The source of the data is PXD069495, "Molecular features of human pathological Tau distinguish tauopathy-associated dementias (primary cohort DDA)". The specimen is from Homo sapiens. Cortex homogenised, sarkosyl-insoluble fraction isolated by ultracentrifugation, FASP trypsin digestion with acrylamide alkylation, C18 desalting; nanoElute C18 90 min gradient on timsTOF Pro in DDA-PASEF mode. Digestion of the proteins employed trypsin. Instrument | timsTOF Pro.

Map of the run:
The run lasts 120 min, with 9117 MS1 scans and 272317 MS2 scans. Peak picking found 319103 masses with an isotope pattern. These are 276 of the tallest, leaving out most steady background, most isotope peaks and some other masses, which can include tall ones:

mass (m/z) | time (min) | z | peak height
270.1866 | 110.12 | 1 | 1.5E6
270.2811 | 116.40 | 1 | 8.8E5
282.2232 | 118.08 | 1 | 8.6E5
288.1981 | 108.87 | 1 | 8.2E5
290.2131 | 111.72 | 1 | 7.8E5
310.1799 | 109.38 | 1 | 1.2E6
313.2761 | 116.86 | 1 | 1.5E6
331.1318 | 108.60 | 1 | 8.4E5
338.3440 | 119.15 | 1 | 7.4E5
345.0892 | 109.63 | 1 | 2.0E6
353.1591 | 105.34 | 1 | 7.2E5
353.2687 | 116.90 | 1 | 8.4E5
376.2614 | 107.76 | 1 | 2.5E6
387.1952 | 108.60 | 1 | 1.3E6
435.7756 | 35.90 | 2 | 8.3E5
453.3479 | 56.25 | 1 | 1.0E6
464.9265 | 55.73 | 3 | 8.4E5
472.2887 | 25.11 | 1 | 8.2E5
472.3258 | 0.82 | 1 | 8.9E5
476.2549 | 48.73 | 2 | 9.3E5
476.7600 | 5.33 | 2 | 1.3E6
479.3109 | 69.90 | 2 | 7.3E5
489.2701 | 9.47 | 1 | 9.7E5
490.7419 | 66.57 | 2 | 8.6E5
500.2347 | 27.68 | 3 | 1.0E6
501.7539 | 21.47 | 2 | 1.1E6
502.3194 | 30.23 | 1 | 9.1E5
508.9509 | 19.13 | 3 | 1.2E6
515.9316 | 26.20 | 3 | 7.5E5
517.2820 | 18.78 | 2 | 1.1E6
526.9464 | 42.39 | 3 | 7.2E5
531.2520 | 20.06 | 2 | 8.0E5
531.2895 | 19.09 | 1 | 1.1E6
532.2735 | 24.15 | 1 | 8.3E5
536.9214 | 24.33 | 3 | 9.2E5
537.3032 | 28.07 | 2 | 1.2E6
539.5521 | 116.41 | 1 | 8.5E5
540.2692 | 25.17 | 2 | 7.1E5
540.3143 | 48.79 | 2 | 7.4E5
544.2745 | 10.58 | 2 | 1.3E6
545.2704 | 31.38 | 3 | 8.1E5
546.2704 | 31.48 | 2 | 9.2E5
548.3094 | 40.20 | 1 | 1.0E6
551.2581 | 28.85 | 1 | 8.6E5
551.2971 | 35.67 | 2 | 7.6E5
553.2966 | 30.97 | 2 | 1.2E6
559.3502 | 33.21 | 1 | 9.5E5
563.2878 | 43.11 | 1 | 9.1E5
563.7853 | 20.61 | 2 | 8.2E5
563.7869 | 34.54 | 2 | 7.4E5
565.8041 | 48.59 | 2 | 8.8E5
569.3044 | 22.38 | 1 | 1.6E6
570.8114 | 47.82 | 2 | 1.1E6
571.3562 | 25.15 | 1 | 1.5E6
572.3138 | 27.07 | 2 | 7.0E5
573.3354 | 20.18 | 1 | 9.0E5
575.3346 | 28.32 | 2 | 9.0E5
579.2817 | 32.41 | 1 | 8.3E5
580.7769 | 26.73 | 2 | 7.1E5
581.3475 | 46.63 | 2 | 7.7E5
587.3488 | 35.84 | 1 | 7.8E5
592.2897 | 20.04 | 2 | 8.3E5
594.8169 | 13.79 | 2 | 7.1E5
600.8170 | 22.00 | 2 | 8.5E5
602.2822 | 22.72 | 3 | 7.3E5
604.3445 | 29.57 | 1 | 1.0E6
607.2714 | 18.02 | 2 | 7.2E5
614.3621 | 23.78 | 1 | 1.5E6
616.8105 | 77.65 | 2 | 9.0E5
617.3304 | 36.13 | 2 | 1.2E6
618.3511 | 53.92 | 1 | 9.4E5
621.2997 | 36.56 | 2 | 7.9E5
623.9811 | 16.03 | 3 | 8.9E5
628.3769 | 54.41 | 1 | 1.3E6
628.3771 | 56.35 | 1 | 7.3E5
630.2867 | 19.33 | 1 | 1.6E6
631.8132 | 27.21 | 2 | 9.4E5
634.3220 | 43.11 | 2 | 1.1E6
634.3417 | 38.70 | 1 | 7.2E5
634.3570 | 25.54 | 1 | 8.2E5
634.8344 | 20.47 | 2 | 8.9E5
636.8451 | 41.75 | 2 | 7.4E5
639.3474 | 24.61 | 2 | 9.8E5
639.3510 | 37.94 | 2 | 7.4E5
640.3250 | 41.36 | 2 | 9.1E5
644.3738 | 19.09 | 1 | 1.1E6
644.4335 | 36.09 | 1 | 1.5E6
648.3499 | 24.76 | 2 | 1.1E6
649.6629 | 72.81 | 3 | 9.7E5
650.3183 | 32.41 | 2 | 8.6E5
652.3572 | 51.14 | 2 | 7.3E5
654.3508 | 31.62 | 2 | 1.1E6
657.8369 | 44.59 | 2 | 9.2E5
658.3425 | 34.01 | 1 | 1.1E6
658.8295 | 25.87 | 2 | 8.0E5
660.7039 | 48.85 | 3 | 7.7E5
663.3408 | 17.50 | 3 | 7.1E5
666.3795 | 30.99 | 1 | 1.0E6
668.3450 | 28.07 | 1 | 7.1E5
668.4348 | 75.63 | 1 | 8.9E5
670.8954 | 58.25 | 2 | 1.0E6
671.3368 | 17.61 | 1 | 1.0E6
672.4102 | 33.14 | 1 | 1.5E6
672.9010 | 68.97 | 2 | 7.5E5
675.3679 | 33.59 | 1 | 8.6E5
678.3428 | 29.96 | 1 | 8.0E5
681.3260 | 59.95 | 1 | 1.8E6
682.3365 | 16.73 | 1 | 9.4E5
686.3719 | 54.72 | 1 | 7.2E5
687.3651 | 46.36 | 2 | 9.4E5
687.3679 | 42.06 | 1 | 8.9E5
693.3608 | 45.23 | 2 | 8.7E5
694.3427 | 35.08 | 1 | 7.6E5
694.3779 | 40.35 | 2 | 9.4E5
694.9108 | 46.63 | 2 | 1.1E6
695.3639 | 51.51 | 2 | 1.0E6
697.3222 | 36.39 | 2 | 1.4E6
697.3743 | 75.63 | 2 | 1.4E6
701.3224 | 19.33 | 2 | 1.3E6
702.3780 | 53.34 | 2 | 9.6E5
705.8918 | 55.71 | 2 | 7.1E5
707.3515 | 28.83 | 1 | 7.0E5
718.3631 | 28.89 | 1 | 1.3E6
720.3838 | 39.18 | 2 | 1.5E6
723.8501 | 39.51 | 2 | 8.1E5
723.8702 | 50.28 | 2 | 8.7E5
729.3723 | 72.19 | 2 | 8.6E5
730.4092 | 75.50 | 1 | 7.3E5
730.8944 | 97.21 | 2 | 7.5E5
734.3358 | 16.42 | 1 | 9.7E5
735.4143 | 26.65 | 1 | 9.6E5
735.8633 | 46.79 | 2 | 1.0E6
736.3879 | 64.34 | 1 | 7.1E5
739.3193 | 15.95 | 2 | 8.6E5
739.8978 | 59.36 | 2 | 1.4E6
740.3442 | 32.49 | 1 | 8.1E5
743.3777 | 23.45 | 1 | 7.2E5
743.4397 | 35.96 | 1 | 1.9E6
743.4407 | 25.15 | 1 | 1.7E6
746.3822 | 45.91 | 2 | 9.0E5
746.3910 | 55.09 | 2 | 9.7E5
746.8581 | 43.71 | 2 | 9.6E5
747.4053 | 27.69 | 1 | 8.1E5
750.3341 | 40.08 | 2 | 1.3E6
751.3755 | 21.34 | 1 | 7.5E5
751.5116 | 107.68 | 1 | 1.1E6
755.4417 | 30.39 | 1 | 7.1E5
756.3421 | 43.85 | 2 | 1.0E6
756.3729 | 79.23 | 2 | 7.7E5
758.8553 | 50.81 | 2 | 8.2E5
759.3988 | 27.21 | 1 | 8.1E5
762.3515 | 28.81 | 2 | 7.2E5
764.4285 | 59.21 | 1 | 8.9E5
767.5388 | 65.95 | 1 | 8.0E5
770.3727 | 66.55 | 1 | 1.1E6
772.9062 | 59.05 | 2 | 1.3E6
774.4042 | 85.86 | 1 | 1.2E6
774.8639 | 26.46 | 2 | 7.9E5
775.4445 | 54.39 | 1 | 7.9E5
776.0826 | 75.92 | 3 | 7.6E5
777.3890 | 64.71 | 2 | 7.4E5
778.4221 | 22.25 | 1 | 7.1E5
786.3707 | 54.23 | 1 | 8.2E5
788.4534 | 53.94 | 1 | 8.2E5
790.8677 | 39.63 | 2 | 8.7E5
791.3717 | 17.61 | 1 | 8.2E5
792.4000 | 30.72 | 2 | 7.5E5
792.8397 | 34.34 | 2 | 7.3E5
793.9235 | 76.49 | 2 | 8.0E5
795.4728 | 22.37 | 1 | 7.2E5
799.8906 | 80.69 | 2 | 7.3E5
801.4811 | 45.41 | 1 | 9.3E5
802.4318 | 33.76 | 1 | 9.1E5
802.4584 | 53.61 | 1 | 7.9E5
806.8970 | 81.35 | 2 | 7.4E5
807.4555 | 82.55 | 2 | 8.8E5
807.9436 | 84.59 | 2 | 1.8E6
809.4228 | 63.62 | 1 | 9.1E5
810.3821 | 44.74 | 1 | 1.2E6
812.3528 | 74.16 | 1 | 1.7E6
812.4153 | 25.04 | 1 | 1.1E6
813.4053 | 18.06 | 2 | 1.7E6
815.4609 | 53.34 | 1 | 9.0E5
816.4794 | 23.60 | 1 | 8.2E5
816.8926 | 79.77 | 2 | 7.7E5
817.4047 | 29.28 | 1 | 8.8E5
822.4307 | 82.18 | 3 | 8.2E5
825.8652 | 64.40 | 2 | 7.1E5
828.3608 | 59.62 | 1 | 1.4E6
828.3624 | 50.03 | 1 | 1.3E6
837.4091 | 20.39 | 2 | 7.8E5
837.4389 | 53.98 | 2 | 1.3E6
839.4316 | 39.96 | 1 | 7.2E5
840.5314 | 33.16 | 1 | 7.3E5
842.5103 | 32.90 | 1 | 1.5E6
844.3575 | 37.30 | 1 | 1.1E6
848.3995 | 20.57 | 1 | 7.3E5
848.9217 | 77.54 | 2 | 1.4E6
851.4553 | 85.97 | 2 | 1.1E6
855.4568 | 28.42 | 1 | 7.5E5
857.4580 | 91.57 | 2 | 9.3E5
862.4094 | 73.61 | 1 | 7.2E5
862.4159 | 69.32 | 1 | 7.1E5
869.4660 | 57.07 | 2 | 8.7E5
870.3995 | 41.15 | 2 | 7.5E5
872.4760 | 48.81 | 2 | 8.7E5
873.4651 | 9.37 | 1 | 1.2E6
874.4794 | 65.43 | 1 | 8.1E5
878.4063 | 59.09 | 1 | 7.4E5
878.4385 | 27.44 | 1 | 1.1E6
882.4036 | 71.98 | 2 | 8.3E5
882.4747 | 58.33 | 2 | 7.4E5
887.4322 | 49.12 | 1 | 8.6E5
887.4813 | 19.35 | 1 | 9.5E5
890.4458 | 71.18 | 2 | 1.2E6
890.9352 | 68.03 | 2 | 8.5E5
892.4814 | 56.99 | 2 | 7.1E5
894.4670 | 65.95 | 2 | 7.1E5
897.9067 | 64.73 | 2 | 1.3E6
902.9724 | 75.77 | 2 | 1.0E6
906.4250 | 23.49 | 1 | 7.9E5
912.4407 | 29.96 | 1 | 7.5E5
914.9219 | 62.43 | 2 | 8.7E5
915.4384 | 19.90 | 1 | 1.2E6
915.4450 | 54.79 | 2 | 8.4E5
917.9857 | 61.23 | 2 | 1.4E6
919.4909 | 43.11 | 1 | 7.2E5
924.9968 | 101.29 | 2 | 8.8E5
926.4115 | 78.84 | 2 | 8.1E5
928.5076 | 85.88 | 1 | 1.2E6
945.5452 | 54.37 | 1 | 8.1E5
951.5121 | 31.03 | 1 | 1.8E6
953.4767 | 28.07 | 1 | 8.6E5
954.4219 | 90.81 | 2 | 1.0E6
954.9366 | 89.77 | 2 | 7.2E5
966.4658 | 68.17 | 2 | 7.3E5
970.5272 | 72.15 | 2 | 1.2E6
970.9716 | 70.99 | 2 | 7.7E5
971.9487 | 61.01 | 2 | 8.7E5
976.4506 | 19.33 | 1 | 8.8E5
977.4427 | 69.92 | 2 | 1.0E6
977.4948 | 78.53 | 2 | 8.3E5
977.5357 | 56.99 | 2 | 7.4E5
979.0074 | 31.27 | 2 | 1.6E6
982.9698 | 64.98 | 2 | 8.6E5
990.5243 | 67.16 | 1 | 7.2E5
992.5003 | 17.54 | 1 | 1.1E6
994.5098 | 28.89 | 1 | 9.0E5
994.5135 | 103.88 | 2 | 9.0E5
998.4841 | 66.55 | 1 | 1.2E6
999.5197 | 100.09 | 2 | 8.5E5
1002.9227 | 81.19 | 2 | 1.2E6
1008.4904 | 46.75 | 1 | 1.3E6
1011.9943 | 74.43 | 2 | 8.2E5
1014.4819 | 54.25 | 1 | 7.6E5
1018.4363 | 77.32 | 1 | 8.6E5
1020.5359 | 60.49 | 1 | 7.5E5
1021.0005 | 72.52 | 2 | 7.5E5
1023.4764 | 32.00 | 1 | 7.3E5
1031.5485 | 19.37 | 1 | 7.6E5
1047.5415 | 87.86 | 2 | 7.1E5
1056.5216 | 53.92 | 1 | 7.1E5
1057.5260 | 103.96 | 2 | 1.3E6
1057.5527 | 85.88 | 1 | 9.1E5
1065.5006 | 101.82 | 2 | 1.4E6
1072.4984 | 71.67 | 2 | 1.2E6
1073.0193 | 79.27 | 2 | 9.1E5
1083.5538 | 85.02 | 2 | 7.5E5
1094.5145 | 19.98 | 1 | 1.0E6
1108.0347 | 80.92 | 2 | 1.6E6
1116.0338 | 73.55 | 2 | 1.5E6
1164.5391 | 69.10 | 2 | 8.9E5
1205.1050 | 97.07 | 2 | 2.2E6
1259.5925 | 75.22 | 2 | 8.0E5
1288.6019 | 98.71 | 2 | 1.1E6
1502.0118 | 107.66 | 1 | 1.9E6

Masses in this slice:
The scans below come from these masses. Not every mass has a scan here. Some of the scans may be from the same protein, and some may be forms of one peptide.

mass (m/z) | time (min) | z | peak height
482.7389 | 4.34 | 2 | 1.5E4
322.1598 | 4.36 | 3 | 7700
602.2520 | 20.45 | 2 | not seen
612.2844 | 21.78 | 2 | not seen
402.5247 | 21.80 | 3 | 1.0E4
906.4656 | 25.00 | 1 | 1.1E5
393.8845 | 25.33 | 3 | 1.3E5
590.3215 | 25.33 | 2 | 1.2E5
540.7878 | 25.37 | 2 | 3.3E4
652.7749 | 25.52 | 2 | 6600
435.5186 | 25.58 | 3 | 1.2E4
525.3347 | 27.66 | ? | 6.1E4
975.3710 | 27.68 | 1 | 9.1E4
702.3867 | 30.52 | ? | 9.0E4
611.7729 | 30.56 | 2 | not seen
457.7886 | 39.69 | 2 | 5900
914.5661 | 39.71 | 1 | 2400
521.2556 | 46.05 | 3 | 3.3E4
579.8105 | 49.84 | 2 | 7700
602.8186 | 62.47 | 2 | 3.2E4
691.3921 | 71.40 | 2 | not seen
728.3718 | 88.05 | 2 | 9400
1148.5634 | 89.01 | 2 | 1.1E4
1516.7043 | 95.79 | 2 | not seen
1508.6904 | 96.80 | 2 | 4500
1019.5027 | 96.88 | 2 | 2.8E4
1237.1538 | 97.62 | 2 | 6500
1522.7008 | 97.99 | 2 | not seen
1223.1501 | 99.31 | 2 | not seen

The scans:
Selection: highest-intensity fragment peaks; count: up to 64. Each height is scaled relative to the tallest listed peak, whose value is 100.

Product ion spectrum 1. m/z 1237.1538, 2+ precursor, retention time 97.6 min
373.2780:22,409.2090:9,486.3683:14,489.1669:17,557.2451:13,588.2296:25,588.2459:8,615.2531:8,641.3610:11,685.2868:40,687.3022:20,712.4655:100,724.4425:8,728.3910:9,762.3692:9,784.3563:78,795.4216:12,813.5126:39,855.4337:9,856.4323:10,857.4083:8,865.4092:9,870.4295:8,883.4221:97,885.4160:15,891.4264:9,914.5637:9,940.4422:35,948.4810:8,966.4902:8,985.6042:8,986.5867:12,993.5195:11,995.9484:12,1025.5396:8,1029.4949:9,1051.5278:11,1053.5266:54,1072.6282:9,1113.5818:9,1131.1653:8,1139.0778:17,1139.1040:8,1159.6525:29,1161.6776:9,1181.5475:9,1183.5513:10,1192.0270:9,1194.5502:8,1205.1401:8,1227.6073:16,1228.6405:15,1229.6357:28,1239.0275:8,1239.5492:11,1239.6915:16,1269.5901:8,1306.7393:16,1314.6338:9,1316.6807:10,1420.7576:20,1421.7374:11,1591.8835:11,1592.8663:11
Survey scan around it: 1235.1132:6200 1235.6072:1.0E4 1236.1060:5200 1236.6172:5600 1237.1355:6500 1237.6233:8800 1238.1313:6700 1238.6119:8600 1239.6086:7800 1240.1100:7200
Candidates: {"(fo)-ALPDMEVVGLNFSSATTPELLLK": "good, 90%"}
Assigned peaks:
712.4655: y6+
883.4221: b8+
784.3563: b7+
1053.5266: b10+
685.2868: b6+
813.5126: y7+
940.4422: b9+
1159.6525: y11+
373.2780: y3+
1420.7576: y13+
1306.7393: y12+
1228.6405: parent-NH3++
486.3683: y4+
1314.6338: b12+
865.4092: b8-H2O+
914.5637: y8+
855.4337: a8+
1072.6282: y10+
985.6042: y9+
1025.5396: a10+

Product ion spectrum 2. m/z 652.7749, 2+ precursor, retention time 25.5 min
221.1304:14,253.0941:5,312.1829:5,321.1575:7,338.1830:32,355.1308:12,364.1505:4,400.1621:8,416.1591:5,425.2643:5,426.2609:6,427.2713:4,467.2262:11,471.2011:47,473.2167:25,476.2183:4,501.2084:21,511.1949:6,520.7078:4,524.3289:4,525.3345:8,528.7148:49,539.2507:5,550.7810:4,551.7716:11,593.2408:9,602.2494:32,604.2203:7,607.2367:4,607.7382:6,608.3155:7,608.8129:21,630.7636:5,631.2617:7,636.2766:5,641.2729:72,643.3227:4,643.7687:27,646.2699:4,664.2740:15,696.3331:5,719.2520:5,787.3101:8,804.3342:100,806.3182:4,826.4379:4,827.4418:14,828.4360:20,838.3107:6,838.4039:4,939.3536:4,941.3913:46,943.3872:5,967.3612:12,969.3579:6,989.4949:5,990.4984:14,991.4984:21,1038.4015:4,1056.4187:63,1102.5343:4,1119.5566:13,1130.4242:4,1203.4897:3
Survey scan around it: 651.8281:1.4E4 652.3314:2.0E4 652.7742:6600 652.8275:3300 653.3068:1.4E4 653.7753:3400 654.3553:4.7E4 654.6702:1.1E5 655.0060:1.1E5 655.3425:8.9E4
Candidates: {"TFDHYC(pam)EYR": "firm, 99%"}
Assigned peaks:
804.3342: y5+
641.2729: y4+
1056.4187: y7+
528.7148: y7++
471.2011: y6++
941.3913: y6+
338.1830: y2+
602.2494: y8++
643.7687: parent-H2O++
473.2167: a4+
501.2084: b4+
664.2740: b5+
221.1304: a2+
967.3612: b7+
467.2262: y3+
593.2408: y8-H2O++
400.1621: int FDH
787.3101: y5-NH3+
321.1575: y2-NH3+
604.2203: int HYC(pam)E
838.3107: b6+
636.2766: a5+
416.1591: int DHY
253.0941: int DH
364.1505: b3+
1130.4242: b8+
1038.4015: y7-H2O+
1203.4897: y8+
Apparently also in the isolation window: SPQYC(pam)QVIHR/2 at m/z 651.33, with y3+ 425.2643, y4+ 524.3289, y6+ 826.4379, y7+ 989.4949

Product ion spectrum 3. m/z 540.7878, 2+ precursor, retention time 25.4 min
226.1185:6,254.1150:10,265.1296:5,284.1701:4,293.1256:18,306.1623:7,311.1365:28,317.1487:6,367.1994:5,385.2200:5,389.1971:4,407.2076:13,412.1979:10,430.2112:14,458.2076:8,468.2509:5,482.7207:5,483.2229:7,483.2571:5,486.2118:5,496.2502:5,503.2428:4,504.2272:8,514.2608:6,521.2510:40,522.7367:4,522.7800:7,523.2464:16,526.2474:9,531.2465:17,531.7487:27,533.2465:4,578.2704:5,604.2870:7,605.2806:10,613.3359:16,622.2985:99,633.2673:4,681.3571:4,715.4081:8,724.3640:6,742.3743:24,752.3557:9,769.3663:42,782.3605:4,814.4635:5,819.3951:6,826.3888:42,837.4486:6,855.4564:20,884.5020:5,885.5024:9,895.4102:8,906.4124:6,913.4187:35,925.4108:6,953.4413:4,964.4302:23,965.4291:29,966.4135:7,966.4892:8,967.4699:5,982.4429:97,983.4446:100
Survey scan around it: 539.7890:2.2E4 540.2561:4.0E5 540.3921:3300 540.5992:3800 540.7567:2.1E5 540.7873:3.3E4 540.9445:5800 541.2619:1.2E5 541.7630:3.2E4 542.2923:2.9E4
Candidates: {"PQIEVETHK": "good, 90%"}
Assigned peaks:
742.3743: y6+
855.4564: y7+
613.3359: y5+
966.4892: y8-NH3+
724.3640: y6-H2O+
514.2608: y4+
837.4486: y7-H2O+
226.1185: b2+
483.2571: y8-H2O++
468.2509: b4+
385.2200: y3+
496.2502: y4-H2O+
284.1701: y2+

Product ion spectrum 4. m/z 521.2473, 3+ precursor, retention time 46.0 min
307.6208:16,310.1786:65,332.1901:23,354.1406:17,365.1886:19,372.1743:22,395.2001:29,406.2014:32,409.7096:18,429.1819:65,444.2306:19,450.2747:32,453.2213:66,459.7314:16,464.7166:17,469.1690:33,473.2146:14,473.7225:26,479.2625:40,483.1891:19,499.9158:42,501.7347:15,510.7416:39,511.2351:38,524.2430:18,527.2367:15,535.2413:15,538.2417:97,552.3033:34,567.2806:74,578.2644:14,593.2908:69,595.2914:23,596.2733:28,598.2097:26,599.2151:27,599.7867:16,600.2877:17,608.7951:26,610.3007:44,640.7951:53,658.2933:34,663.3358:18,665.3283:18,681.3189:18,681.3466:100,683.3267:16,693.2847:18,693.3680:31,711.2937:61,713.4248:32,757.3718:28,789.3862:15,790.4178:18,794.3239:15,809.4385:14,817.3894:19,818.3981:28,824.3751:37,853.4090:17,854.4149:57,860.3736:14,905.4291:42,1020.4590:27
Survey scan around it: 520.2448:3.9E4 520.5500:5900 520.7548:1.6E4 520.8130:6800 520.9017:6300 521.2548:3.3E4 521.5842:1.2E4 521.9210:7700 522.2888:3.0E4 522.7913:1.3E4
Candidates: {"(pyro)-EGLM(ox)LDSHEELYK": "fair, 75%", "none of these": "speculative, 25%"}
Assigned peaks:
681.3466: y5+
567.2806: y9++
593.2908: b6-CH4SO+
453.2213: y7++
310.1786: y2+
429.1819: b4+
640.7951: y10++
499.9158: parent-CH4SO+++
905.4291: y7+
510.7416: y8++
552.3033: y4+
469.1690: int DSHE
818.3981: y6+
1020.4590: y8+
608.7951: y10-CH4SO++
372.1743: int EEL
817.3894: b8-CH4SO+
663.3358: y5-H2O+
409.7096: y6++
354.1406: int SHE
535.2413: int EELY
501.7347: y8-H2O++

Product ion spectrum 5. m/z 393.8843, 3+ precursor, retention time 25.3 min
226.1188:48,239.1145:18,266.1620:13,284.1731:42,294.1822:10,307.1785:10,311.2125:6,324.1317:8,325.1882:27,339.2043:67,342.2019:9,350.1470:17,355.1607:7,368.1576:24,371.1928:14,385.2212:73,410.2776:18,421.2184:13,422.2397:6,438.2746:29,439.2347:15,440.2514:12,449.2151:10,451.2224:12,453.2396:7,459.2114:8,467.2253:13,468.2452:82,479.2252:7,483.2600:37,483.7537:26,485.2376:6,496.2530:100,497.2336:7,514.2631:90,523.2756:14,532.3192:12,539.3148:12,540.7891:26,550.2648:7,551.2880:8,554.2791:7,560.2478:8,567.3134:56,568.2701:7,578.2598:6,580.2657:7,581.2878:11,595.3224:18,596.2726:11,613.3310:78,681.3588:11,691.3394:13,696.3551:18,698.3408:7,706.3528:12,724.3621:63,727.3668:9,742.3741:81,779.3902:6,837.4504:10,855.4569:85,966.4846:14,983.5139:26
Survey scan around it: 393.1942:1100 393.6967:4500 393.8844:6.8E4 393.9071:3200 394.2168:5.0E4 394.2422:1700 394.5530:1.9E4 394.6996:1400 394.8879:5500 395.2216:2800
Compared with scan 3, this peptide measures about 99.07 Da heavier. Recurring here: that scan's y2+, y3+, y4+, y5+, y6+ and y7+. Shifted by that mass: scan 3's b2+ to 325.1882 (b3+ here), b4+ to 567.3134 (b5+ here).
Candidates: {"VPQIEVETHK": "firm, 99%"}
Assigned peaks:
496.2530: y4-H2O+
514.2631: y4+
855.4569: y7+
468.2452: int PQIE
742.3741: y6+
613.3310: y5+
385.2212: y3+
339.2043: int PQI
724.3621: y6-H2O+
567.3134: b5+
226.1188: int PQ
284.1731: y2+
483.2600: y8-H2O++
438.2746: b4+
325.1882: b3+
483.7537: y8-NH3++
983.5139: y8+
540.7891: y9++
368.1576: int ETH
410.2776: a4+
696.3551: int PQIEVE
595.3224: y5-H2O+
239.1145: int TH
350.1470: int ETH-H2O
371.1928: int QIE
966.4846: y8-NH3+
467.2253: int VETH
266.1620: y2-H2O+
307.1785: b3-H2O+
837.4504: y7-H2O+
342.2019: int IEV
459.2114: int EVET
497.2336: y4-NH3+

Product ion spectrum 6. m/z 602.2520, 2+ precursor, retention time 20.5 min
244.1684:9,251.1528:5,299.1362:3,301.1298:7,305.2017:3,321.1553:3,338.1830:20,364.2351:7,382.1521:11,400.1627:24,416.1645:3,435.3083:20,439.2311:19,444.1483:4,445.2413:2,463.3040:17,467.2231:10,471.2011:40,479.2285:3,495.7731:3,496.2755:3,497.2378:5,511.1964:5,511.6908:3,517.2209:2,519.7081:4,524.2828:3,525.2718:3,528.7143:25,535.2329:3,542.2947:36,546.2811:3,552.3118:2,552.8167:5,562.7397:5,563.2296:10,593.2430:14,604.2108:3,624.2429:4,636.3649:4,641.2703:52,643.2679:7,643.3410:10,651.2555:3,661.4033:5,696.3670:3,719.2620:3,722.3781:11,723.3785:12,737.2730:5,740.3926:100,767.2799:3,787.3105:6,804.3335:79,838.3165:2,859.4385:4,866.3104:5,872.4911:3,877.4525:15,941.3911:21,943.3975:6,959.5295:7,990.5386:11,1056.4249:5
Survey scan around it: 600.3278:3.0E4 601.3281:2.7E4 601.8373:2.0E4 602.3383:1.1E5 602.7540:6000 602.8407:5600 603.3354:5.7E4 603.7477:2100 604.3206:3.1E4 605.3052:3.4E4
Compared with scan 2, this peptide measures about 101.05 Da lighter. Recurring here: that scan's y2+, y3+, y4+, y5+, y6+, y6++, y7+ and y7++. Shifted by that mass: that scan's b4+ to 400.1627 (b3+ here), b5+ to 563.2296 (b4+ here), b6+ to 737.2730 (b5+ here), b7+ to 866.3104 (b6+ here).
Candidates: {"FDHYC(pam)EYR": "firm, 99%"}
Assigned peaks:
804.3335: y5+
641.2703: y4+
471.2011: y6++
528.7143: y7++
400.1627: b3+
941.3911: y6+
338.1830: y2+
593.2430: parent-H2O++
382.1521: b3-H2O+
467.2231: y3+
563.2296: b4+
301.1298: int HY
787.3105: y5-NH3+
1056.4249: y7+
737.2730: b5+
866.3104: b6+
519.7081: y7-H2O++
624.2429: y4-NH3+
321.1553: y2-NH3+
535.2329: a4+
719.2620: b5-H2O+
838.3165: a6+

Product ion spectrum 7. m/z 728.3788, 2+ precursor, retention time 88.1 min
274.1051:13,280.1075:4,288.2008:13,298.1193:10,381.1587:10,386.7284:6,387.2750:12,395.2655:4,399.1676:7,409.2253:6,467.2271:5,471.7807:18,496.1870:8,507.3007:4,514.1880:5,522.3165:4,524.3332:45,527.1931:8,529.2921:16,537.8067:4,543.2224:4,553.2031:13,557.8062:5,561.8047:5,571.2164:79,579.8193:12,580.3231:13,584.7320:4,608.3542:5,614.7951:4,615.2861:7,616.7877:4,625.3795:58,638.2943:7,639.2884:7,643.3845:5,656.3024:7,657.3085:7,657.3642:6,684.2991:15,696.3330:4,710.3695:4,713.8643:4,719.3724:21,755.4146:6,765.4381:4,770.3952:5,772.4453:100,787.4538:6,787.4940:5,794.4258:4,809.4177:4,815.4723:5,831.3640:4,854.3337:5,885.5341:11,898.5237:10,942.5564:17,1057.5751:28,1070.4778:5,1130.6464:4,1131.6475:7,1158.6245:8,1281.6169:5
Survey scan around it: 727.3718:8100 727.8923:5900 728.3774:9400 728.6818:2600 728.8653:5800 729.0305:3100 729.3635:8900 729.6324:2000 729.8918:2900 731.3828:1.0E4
Candidates: {"(pyro)-EWTDGLFTHVLR": "fair, 75%", "none of these": "speculative, 25%"}
Assigned peaks:
772.4453: y6+
571.2164: b5+
625.3795: y5+
524.3332: y4+
1057.5751: y9+
719.3724: parent-H2O++
471.7807: y8++
942.5564: y8+
529.2921: y9++
684.2991: b6+
580.3231: y10++ M+1
553.2031: b5-H2O+
288.2008: y2+
274.1051: int TDG
387.2750: y3+
579.8193: y10++
885.5341: y7+
381.1587: b3-H2O+
298.1193: b2+
1158.6245: y10+
496.1870: b4-H2O+
399.1676: b3+
656.3024: a6+
386.7284: y6++
755.4146: y6-NH3+
608.3542: y5-NH3+
514.1880: b4+
1281.6169: b11+
543.2224: a5+
280.1075: b2-H2O+
507.3007: y4-NH3+
831.3640: b7+

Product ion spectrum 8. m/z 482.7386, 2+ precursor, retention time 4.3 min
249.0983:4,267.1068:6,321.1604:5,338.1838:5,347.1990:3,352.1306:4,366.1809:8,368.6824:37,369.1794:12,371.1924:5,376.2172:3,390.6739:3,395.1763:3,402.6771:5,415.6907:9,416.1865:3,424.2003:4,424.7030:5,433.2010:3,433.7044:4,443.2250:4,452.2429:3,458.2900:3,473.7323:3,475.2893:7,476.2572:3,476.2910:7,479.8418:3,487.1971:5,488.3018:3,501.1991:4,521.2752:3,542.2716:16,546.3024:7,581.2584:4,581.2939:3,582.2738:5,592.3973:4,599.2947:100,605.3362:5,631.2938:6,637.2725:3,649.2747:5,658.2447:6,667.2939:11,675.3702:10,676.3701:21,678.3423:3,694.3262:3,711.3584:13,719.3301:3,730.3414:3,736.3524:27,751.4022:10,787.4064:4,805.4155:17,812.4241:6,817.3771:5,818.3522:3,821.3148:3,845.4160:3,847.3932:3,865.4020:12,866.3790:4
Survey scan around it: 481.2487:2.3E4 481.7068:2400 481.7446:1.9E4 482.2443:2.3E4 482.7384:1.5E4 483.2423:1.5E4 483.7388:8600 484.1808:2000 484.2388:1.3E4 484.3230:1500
Candidates: {"VEHGGFYR": "firm, 99%"}
Assigned peaks:
599.2947: y5+
368.6824: y6++
736.3524: y6+
542.2716: y4+
865.4020: y7+
366.1809: b3+
321.1604: y2-NH3+
582.2738: y5-NH3+
338.1838: y2+
424.2003: y7-H2O++
433.2010: y7++
473.7323: parent-H2O++
847.3932: y7-H2O+
719.3301: y6-NH3+

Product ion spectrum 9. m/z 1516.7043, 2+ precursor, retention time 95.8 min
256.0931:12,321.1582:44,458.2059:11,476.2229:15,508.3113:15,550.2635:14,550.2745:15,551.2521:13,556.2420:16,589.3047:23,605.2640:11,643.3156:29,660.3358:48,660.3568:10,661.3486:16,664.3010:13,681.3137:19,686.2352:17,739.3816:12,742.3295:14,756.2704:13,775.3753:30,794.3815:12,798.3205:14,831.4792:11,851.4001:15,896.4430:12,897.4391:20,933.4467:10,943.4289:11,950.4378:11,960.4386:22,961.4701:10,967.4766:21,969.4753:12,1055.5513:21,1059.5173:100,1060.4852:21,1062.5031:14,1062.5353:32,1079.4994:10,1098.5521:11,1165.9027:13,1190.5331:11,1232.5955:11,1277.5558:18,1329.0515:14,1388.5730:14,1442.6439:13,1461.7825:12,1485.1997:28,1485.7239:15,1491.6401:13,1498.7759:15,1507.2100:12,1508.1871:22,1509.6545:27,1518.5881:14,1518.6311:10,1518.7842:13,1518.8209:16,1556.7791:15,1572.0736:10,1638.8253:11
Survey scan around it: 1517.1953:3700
Candidates: {"M(ox)NTLLANGEVPGLFEGDEYATLMTQC(pam)K": "good, 90%"}
Assigned peaks:
1059.5173: b10+
660.3358: b6+
321.1582: y2+
643.3156: b6-NH3+
589.3047: b5+
1508.1871: parent-NH3++
960.4386: b9+
681.3137: y5+
476.2229: b4+
550.2635: y4+
794.3815: y6+
896.4430: b9-CH4SO+
943.4289: b9-NH3+
458.2059: b4-H2O+

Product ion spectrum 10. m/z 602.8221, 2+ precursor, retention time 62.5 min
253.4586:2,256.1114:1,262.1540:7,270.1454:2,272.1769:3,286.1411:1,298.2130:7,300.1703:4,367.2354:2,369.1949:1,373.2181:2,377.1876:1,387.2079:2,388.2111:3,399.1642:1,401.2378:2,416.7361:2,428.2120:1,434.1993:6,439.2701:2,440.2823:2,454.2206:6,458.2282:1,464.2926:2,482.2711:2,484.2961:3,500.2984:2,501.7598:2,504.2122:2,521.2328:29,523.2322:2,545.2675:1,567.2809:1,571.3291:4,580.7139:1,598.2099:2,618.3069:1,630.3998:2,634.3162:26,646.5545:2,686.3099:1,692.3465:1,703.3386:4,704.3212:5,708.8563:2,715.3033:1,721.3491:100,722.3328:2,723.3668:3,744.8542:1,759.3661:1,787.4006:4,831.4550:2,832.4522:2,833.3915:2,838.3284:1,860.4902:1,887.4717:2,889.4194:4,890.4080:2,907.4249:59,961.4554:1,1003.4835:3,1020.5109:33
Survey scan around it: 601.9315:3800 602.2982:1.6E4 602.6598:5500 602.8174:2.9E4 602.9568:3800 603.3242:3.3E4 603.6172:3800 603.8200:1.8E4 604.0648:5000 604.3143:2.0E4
Candidates: {"AILWSLSGDSR": "firm, 99%"}
Assigned peaks:
721.3491: y7+
907.4249: y8+
1020.5109: y9+
521.2328: y5+
634.3162: y6+
262.1540: y2+
298.2130: b3+
434.1993: y4+
454.2206: y8++
704.3212: y7-NH3+
703.3386: y7-H2O+
300.1703: int LW
571.3291: b5+
889.4194: y8-H2O+
272.1769: int LW-CO
484.2961: b4+
1003.4835: y9-NH3+
890.4080: y8-NH3+
501.7598: y9-H2O++
504.2122: y5-NH3+

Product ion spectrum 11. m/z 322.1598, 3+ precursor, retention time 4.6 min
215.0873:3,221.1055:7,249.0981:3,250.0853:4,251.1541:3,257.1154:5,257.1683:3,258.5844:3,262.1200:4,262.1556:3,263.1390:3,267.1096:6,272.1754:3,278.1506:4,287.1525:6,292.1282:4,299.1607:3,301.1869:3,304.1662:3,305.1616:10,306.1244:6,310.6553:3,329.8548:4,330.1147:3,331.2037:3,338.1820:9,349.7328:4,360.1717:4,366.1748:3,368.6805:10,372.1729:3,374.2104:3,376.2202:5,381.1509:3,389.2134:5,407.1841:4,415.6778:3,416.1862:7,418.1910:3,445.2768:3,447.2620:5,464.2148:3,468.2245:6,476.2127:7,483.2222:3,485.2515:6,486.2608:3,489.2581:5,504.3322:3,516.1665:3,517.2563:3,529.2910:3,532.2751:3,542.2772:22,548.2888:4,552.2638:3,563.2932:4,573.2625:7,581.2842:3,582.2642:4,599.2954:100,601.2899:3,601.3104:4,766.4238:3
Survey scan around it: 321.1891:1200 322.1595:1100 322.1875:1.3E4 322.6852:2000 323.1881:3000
The same neutral mass as scan 8, in a different charge state and at about the same time. Shared peaks include that scan's b3+, y2+, y4+, y5+ and y6++.
Candidates: {"VEHGGFYR": "firm, 99%"}
Assigned peaks:
599.2954: y5+
542.2772: y4+
368.6805: y6++
338.1820: y2+
267.1096: int EH
485.2515: y3+
468.2245: y3-NH3+
360.1717: y6-NH3++
582.2642: y5-NH3+
262.1200: int GGF
249.0981: int EH-H2O
366.1748: b3+
381.1509: int EHGG

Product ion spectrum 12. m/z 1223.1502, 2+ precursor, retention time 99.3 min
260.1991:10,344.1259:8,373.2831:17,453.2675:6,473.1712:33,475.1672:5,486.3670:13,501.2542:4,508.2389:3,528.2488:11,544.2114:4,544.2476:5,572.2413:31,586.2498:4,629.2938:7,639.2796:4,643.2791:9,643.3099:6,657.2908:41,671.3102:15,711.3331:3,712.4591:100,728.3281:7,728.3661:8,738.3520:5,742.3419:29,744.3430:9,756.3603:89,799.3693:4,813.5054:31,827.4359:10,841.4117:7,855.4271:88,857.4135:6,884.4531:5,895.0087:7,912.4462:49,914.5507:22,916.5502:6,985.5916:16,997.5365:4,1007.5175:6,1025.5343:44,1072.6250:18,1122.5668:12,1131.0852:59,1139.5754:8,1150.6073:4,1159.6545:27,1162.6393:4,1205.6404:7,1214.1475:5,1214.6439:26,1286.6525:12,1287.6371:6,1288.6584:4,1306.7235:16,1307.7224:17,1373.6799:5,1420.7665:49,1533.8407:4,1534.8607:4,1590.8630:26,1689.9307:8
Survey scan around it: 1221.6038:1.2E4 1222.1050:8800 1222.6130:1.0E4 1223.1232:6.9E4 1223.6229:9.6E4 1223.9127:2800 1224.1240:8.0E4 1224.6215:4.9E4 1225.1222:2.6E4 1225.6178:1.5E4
Compared with scan 1, this peptide measures about 28.01 Da lighter. The peaks in common include that scan's y6+, y7+, y8+, y9+, y10+, y11+, y12+ and y13+. Moved by the same mass: that scan's b6+ to 657.2908, b7+ to 756.3603, b8+ to 855.4271, b9+ to 912.4462, b10+ to 1025.5343.
Candidates: {"ALPDMEVVGLNFSSATTPELLLK": "firm, 99%"}
Assigned peaks:
712.4591: y6+
756.3603: b7+
855.4271: b8+
1131.0852: y21++
912.4462: b9+
1420.7665: y13+
1025.5343: b10+
657.2908: b6+
473.1712: int PDME
572.2413: int PDMEV
813.5054: y7+
1159.6545: y11+
1590.8630: y15+
1214.6439: parent-NH3++
914.5507: y8+
1072.6250: y10+
373.2831: y3+
1307.7224: y12+ M+1
1306.7235: y12+
985.5916: y9+
671.3102: int PDMEVV
486.3670: y4+
1286.6525: b12+
528.2488: b5+
827.4359: a8+
260.1991: y2+
1139.5754: b11+
344.1259: int PDM
1689.9307: y16+
728.3661: a7+
629.2938: a6+
895.0087: y17++
453.2675: int PELL
1007.5175: b10-H2O+
884.4531: a9+
1214.1475: parent-H2O++
738.3520: b7-H2O+
1373.6799: b13+
1533.8407: y14+
639.2796: b6-H2O+
997.5365: a10+

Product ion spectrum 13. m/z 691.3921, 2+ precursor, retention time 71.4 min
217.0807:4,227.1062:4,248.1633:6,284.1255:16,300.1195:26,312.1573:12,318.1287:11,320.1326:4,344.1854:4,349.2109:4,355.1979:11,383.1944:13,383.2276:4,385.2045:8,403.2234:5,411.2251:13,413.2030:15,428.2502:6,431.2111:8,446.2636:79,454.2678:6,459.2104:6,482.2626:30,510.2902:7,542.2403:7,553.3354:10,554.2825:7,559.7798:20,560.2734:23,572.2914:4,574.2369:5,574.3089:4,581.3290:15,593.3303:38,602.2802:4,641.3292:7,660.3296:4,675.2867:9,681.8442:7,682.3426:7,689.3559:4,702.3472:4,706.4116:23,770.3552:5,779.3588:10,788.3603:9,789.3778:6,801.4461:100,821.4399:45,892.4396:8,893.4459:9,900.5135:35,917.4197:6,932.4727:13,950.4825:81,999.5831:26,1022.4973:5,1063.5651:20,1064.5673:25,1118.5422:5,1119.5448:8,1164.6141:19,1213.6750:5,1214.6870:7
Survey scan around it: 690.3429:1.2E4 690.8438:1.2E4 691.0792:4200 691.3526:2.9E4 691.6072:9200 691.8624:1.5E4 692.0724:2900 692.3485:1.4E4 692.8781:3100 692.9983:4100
Candidates: {"APDVVVPTLDTVR": "fair, 80%", "none of these": "speculative, 20%"}
Assigned peaks:
801.4461: y7+
900.5135: y8+
482.2626: b5+
999.5831: y9+
284.1255: b3+
581.3290: b6+
411.2251: int PDVV
383.1944: b4+
312.1573: int PDV
355.1979: a4+
553.3354: a6+
431.2111: int TLDT
1214.6870: y11+ M+1
510.2902: int PDVVV
454.2678: a5+
1213.6750: y11+
344.1854: y6-NH3++

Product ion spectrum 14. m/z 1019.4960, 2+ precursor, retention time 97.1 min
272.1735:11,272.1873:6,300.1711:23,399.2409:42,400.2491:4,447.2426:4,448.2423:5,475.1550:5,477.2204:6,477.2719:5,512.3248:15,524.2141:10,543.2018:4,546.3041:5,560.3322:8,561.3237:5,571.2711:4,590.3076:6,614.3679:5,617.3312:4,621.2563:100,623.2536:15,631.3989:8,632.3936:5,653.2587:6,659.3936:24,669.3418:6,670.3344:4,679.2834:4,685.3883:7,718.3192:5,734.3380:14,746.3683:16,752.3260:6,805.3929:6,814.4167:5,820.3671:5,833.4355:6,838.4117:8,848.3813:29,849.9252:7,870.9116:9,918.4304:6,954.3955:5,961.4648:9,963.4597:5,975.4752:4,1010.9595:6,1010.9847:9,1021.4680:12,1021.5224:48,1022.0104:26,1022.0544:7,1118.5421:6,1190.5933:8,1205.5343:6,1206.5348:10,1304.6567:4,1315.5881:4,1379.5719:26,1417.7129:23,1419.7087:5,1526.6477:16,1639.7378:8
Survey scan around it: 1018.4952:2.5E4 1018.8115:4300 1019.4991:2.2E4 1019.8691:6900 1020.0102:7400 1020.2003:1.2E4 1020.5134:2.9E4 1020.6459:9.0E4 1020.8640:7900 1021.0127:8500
Candidates: {"WLVLFC(pam)DEINLPDM(ox)DK": "firm, 99%"}
Assigned peaks:
621.2563: y5+
399.2409: b3+
848.3813: y7+
1379.5719: y11+
659.3936: b5+
1417.7129: b11+
300.1711: b2+
1526.6477: y12+
512.3248: b4+
734.3380: y6+
272.1735: a2+
961.4648: y8+
1010.9847: parent-NH3++
1639.7378: y13+
1190.5933: b9+
631.3989: a5+
1205.5343: y10+
833.4355: b6+
820.3671: y13++
1315.5881: y11-CH4SO+
1304.6567: b10+

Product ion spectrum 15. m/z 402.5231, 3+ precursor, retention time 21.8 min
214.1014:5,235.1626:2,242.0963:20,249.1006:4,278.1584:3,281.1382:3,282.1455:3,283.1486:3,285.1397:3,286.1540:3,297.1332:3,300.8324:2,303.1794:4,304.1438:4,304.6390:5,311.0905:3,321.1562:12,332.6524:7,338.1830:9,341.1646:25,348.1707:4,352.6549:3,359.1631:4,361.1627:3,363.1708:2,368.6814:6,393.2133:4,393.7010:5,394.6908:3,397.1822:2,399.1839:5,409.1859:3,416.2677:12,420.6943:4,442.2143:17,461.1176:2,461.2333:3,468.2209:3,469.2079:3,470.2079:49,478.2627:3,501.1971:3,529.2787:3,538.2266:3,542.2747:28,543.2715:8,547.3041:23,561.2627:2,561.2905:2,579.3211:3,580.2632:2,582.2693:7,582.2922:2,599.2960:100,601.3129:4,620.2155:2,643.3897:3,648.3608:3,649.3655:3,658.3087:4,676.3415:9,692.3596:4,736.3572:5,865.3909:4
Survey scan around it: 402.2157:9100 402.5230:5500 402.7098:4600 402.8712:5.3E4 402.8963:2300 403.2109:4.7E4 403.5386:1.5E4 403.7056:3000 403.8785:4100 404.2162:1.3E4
Against scan 8, the neutral mass is about 241.08 Da heavier. The peaks in common include scan 8's y2+, y4+, y5+, y6+ and y6++.
Candidates: {"QMVE(-h2o)HGGFYR": "tentative, 60%", "none of these": "tentative, 40%"}
Assigned peaks:
599.2960: y5+
470.2079: b4+
542.2747: y4+
341.1646: b3-H2O+
242.0963: b2-H2O+
442.2143: a4+
321.1562: y2-NH3+
338.1830: y2+
332.6524: b6++
582.2693: y5-NH3+
368.6814: y6++
736.3572: y6+
348.1707: int VE(-h2o)H
249.1006: int E(-h2o)H
468.2209: y3-NH3+
361.1627: b7++

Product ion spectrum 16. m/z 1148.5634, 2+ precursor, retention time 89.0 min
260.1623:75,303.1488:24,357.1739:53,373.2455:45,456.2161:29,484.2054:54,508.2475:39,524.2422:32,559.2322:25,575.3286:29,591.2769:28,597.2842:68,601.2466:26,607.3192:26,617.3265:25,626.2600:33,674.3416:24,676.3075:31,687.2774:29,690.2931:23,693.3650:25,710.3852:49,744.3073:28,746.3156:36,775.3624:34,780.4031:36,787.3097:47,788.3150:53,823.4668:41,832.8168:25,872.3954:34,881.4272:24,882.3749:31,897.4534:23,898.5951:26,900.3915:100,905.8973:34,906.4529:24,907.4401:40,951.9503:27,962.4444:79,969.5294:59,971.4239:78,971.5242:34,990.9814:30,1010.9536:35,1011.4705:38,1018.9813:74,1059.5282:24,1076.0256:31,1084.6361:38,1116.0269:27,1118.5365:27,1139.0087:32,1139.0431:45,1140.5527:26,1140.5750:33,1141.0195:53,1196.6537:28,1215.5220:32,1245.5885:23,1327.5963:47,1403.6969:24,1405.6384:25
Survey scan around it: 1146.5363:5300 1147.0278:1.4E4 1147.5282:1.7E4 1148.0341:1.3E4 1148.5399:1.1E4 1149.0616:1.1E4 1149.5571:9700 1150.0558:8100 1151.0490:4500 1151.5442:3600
Candidates: {"GEAVDEGEIAENLPEQEILIQ": "good, 90%"}
Assigned peaks:
900.3915: b9+
971.4239: b10+
260.1623: y2+
597.2842: int PEQEI
969.5294: y8+
484.2054: int PEQE
357.1739: b4+
1327.5963: b13+
787.3097: b8+
373.2455: y3+
872.3954: a9+
882.3749: b9-H2O+
1196.6537: y10+
601.2466: b6+

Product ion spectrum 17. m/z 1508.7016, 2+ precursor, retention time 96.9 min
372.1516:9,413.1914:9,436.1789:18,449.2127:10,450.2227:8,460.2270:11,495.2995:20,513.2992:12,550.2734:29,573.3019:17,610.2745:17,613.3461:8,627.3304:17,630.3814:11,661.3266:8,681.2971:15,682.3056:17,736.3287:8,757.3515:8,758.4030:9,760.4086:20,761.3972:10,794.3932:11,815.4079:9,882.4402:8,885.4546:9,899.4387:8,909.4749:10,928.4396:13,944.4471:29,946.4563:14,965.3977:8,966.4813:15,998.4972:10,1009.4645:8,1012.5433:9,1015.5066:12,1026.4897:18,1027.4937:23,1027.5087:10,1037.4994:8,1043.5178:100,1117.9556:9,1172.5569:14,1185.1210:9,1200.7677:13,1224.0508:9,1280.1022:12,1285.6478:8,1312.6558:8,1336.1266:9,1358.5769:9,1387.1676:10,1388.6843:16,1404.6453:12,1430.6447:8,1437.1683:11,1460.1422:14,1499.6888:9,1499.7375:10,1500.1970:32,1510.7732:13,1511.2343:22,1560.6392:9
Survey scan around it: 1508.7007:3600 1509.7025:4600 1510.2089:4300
Relative to scan 9, the neutral mass is about 16.01 Da lighter. Shared peaks include scan 9's y4+, y5+ and y6+. Shifted by that mass: that scan's b4+ to 460.2270, b5+ to 573.3019, b9+ to 944.4471, b10+ to 1043.5178.
Candidates: {"MNTLLANGEVPGLFEGDEYATLMTQC(pam)K": "good, 90%"}
Assigned peaks:
1043.5178: b10+
1500.1970: parent-NH3++
550.2734: y4+
944.4471: b9+
1027.4937: b10-NH3+ M+1
1026.4897: b10-NH3+
573.3019: b5+
966.4813: y8+
681.2971: y5+
460.2270: b4+
794.3932: y6+
449.2127: y3+
1499.6888: parent-H2O++
372.1516: int ANGE
815.4079: b8+
1430.6447: y12+

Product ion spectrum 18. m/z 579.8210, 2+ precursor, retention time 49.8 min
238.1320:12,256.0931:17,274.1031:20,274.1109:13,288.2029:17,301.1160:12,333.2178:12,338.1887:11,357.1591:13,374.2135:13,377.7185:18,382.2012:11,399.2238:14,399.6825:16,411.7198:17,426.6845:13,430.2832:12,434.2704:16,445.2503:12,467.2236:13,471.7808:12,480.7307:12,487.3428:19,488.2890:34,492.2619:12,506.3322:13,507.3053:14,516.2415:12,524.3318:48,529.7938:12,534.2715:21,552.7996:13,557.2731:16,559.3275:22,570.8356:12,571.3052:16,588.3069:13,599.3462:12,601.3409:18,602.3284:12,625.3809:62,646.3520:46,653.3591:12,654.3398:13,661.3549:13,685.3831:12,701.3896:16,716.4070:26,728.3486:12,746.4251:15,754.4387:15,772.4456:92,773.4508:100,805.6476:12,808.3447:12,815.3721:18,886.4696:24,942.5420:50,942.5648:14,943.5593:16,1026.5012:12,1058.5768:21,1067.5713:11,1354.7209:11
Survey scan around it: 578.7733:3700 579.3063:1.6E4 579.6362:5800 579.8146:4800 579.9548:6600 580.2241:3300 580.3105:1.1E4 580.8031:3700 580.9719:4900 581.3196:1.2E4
Candidates: {"TDGLFTHVLR": "firm, 99%"}
Assigned peaks:
772.4456: y6+
625.3809: y5+
942.5420: y8+
524.3318: y4+
274.1031: b3+
377.7185: y6-H2O++
256.0931: b3-H2O+
288.2029: y2+
434.2704: y7-H2O++
571.3052: parent-NH3++
754.4387: y6-H2O+
507.3053: y4-NH3+
471.7808: y8++
516.2415: b5-H2O+

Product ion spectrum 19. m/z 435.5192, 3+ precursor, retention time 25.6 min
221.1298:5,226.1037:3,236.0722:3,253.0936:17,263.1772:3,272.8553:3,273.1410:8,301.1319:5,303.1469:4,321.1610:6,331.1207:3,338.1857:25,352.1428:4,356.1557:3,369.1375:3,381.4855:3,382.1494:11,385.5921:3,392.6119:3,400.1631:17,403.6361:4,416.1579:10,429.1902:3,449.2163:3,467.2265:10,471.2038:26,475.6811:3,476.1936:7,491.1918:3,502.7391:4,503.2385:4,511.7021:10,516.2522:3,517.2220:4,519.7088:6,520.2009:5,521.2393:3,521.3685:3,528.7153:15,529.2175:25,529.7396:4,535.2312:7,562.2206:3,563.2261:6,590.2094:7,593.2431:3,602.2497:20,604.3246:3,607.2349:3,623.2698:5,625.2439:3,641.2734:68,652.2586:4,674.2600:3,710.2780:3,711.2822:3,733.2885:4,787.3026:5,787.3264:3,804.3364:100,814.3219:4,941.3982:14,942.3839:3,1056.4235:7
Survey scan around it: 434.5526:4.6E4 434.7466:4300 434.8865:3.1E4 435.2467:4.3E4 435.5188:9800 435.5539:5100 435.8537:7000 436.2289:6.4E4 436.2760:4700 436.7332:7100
Same neutral mass as scan 2, at another charge and at about the same time. Recurring here: that scan's y3+, y4+, y5+, y6+, y6++, y7+, y7++ and y8++.
Candidates: {"TFDHYC(pam)EYR": "firm, 99%"}
Assigned peaks:
804.3364: y5+
641.2734: y4+
471.2038: y6++
338.1857: y2+
602.2497: y8++
400.1631: int FDH
253.0936: int DH
528.7153: y7++
941.3982: y6+
467.2265: y3+
416.1579: int DHY
1056.4235: y7+
519.7088: y7-H2O++
563.2261: int FDHY
301.1319: int HY
520.2009: y7-NH3++
221.1298: a2+
449.2163: y3-H2O+
593.2431: y8-H2O++

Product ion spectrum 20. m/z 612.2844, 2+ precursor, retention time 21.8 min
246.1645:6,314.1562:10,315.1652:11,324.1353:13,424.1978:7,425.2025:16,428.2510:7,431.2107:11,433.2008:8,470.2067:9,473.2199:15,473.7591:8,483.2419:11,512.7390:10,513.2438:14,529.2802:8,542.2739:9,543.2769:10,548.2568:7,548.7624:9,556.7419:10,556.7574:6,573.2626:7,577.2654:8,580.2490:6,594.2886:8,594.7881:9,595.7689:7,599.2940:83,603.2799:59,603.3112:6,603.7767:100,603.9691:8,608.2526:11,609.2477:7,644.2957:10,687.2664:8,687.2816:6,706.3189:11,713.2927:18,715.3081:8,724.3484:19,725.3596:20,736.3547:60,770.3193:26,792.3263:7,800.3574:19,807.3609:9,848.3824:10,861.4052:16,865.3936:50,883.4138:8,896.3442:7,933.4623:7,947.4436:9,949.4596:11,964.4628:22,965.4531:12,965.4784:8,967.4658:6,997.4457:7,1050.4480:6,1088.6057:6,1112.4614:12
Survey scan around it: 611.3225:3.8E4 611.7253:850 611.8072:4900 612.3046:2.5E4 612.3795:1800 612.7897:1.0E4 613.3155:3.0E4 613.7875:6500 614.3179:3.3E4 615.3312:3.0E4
Against scan 8, the neutral mass is about 259.09 Da heavier. Recurring here: that scan's y4+, y5+, y6+, y7+ and y7++.
Candidates: {"QMVEHGGFYR": "firm, 99%"}
Assigned peaks:
603.7767: parent-NH3++
599.2940: y5+
736.3547: y6+
603.2799: parent-H2O++
865.3936: y7+
964.4628: y8+
608.2526: b5-NH3+
542.2739: y4+
470.2067: b4-H2O+
947.4436: y8-NH3+
433.2008: y7++
424.1978: y7-H2O++
548.2568: y9++

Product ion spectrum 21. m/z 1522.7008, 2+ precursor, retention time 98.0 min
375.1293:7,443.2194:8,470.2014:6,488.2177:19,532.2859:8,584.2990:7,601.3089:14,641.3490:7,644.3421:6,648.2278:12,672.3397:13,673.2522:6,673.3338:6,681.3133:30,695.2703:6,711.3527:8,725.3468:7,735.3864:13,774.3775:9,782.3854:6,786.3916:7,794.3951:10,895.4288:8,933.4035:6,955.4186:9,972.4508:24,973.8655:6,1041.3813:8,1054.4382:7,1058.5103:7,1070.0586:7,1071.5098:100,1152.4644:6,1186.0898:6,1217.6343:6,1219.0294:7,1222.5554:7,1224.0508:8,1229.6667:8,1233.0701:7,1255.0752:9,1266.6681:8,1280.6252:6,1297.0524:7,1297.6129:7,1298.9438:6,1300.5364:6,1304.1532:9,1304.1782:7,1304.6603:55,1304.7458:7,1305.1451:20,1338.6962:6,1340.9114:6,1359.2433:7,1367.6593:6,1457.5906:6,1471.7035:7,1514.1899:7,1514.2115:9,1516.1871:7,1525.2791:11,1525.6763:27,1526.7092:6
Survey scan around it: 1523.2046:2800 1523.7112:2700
Candidates: {"(fo)-MNTLLANGEVPGLFEGDEYATLMTQC(pam)K": "tentative, 40%", "none of these": "tentative, 60%"}
Assigned peaks:
1071.5098: b10+
681.3133: y5+
972.4508: b9+
488.2177: b4+
601.3089: b5+
672.3397: b6+
794.3951: y6+
955.4186: b9-NH3+
895.4288: y7+
375.1293: b3+
786.3916: b7+
1222.5554: y22++
1514.1899: parent-NH3++
470.2014: b4-H2O+
644.3421: a6+
1338.6962: b13+

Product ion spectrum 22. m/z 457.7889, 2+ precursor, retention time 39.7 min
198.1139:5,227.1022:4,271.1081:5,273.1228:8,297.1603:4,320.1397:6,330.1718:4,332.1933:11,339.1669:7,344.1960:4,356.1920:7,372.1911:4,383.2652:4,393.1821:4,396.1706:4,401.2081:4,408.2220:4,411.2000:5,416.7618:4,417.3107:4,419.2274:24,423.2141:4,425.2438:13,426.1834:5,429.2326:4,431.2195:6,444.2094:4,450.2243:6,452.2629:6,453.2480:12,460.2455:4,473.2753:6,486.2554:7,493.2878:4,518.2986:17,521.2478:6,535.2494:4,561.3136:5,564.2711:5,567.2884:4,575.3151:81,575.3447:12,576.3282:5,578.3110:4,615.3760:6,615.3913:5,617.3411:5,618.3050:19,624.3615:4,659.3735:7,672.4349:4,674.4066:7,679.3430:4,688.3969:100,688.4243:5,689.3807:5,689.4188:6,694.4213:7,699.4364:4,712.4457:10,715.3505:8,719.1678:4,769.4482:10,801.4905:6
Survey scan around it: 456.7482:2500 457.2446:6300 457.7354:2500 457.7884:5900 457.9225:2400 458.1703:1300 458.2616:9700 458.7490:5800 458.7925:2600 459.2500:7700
Candidates: {"LLIGVSGAGK": "firm, 99%"}
Assigned peaks:
688.3969: y8+
575.3151: y7+
419.2274: y5+
518.2986: y6+
332.1933: y4+
273.1228: int SGAG
801.4905: y9+
383.2652: int LIGV
401.2081: y5-H2O+

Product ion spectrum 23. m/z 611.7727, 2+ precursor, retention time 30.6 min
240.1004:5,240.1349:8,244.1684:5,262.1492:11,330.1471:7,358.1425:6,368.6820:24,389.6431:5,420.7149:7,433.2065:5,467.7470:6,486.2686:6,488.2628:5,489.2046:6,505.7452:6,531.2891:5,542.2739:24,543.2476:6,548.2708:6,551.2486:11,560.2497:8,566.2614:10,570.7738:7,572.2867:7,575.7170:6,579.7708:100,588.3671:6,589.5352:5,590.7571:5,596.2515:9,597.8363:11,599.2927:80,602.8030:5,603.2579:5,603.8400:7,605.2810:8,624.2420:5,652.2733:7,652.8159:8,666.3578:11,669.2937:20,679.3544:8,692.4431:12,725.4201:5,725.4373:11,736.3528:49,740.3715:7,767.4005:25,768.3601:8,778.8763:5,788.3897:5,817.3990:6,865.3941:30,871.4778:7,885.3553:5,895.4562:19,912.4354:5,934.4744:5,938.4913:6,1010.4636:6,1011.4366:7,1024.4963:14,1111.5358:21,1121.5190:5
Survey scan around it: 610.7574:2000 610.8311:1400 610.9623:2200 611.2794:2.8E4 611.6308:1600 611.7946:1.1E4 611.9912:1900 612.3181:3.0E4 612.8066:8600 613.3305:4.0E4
Relative to scan 20, this peptide measures about 1.02 Da lighter. Recurring here: that scan's y4+, y5+, y6+ and y7+.
Candidates: {"(pyro)-QM(ox)VEHGGFYR": "firm, 99%"}
Assigned peaks:
579.7708: parent-CH4SO++
599.2927: y5+
736.3528: y6+
865.3941: y7+
542.2739: y4+
368.6820: y6++
596.2515: a5+
560.2497: b5-CH4SO+
330.1471: a3+
358.1425: b3+
885.3553: b8+
603.2579: parent-NH3++
624.2420: b5+

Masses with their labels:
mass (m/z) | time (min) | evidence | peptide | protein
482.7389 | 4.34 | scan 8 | VEHGGFYR | DYNC1H1
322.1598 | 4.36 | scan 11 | VEHGGFYR | DYNC1H1
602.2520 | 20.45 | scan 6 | FDHYC(pam)EYR | DYNC1H1
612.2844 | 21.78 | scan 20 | QMVEHGGFYR | DYNC1H1
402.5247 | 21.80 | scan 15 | QMVE(-h2o)HGGFYR (uncertain) | DYNC1H1, if the peptide is right
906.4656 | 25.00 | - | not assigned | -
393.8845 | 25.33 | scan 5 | VPQIEVETHK | DYNC1H1
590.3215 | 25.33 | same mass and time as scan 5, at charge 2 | VPQIEVETHK | DYNC1H1
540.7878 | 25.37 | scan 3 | PQIEVETHK | DYNC1H1
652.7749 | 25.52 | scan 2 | TFDHYC(pam)EYR | DYNC1H1
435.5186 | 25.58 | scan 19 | TFDHYC(pam)EYR | DYNC1H1
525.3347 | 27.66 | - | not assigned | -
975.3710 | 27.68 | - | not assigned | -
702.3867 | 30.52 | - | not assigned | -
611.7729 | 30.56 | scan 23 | (pyro)-QM(ox)VEHGGFYR | DYNC1H1
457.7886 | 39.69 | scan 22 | LLIGVSGAGK | DYNC1H1
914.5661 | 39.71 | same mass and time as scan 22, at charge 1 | LLIGVSGAGK | DYNC1H1
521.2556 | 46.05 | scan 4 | (pyro)-EGLM(ox)LDSHEELYK (uncertain) | DYNC1H1, if the peptide is right
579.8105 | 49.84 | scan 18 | TDGLFTHVLR | DYNC1H1
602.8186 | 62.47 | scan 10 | AILWSLSGDSR | DYNC1H1
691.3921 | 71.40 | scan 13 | APDVVVPTLDTVR (uncertain) | DYNC1H1, if the peptide is right
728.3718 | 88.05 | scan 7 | (pyro)-EWTDGLFTHVLR (uncertain) | DYNC1H1, if the peptide is right
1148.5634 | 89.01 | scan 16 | GEAVDEGEIAENLPEQEILIQ | DYNC1H1
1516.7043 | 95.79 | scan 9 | M(ox)NTLLANGEVPGLFEGDEYATLMTQC(pam)K | DYNC1H1
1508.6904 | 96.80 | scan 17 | MNTLLANGEVPGLFEGDEYATLMTQC(pam)K | DYNC1H1
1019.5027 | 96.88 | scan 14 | WLVLFC(pam)DEINLPDM(ox)DK | DYNC1H1
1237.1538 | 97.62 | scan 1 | (fo)-ALPDMEVVGLNFSSATTPELLLK | DYNC1H1
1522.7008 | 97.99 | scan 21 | (fo)-MNTLLANGEVPGLFEGDEYATLMTQC(pam)K (only a guess) | DYNC1H1, if the peptide is right
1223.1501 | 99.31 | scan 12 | ALPDMEVVGLNFSSATTPELLLK | DYNC1H1

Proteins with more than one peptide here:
- Scans 1, 2, 3, 5, 6, 8, 9, 10, 11, 12, 14, 16, 17, 18, 19, 20, 22 and 23: 13 peptides of Cytoplasmic dynein 1 heavy chain 1 (DYNC1H1, Q14204). These scans cover residues 2119-2139, 2276-2285, 2497-2507, 2552-2561, 2611-2642, 2658-2673, 2685-2694, 2934-2943 and 3008-3034 of its 4646 residues. Scans 4, 7, 13, 15 and 21 may belong here too.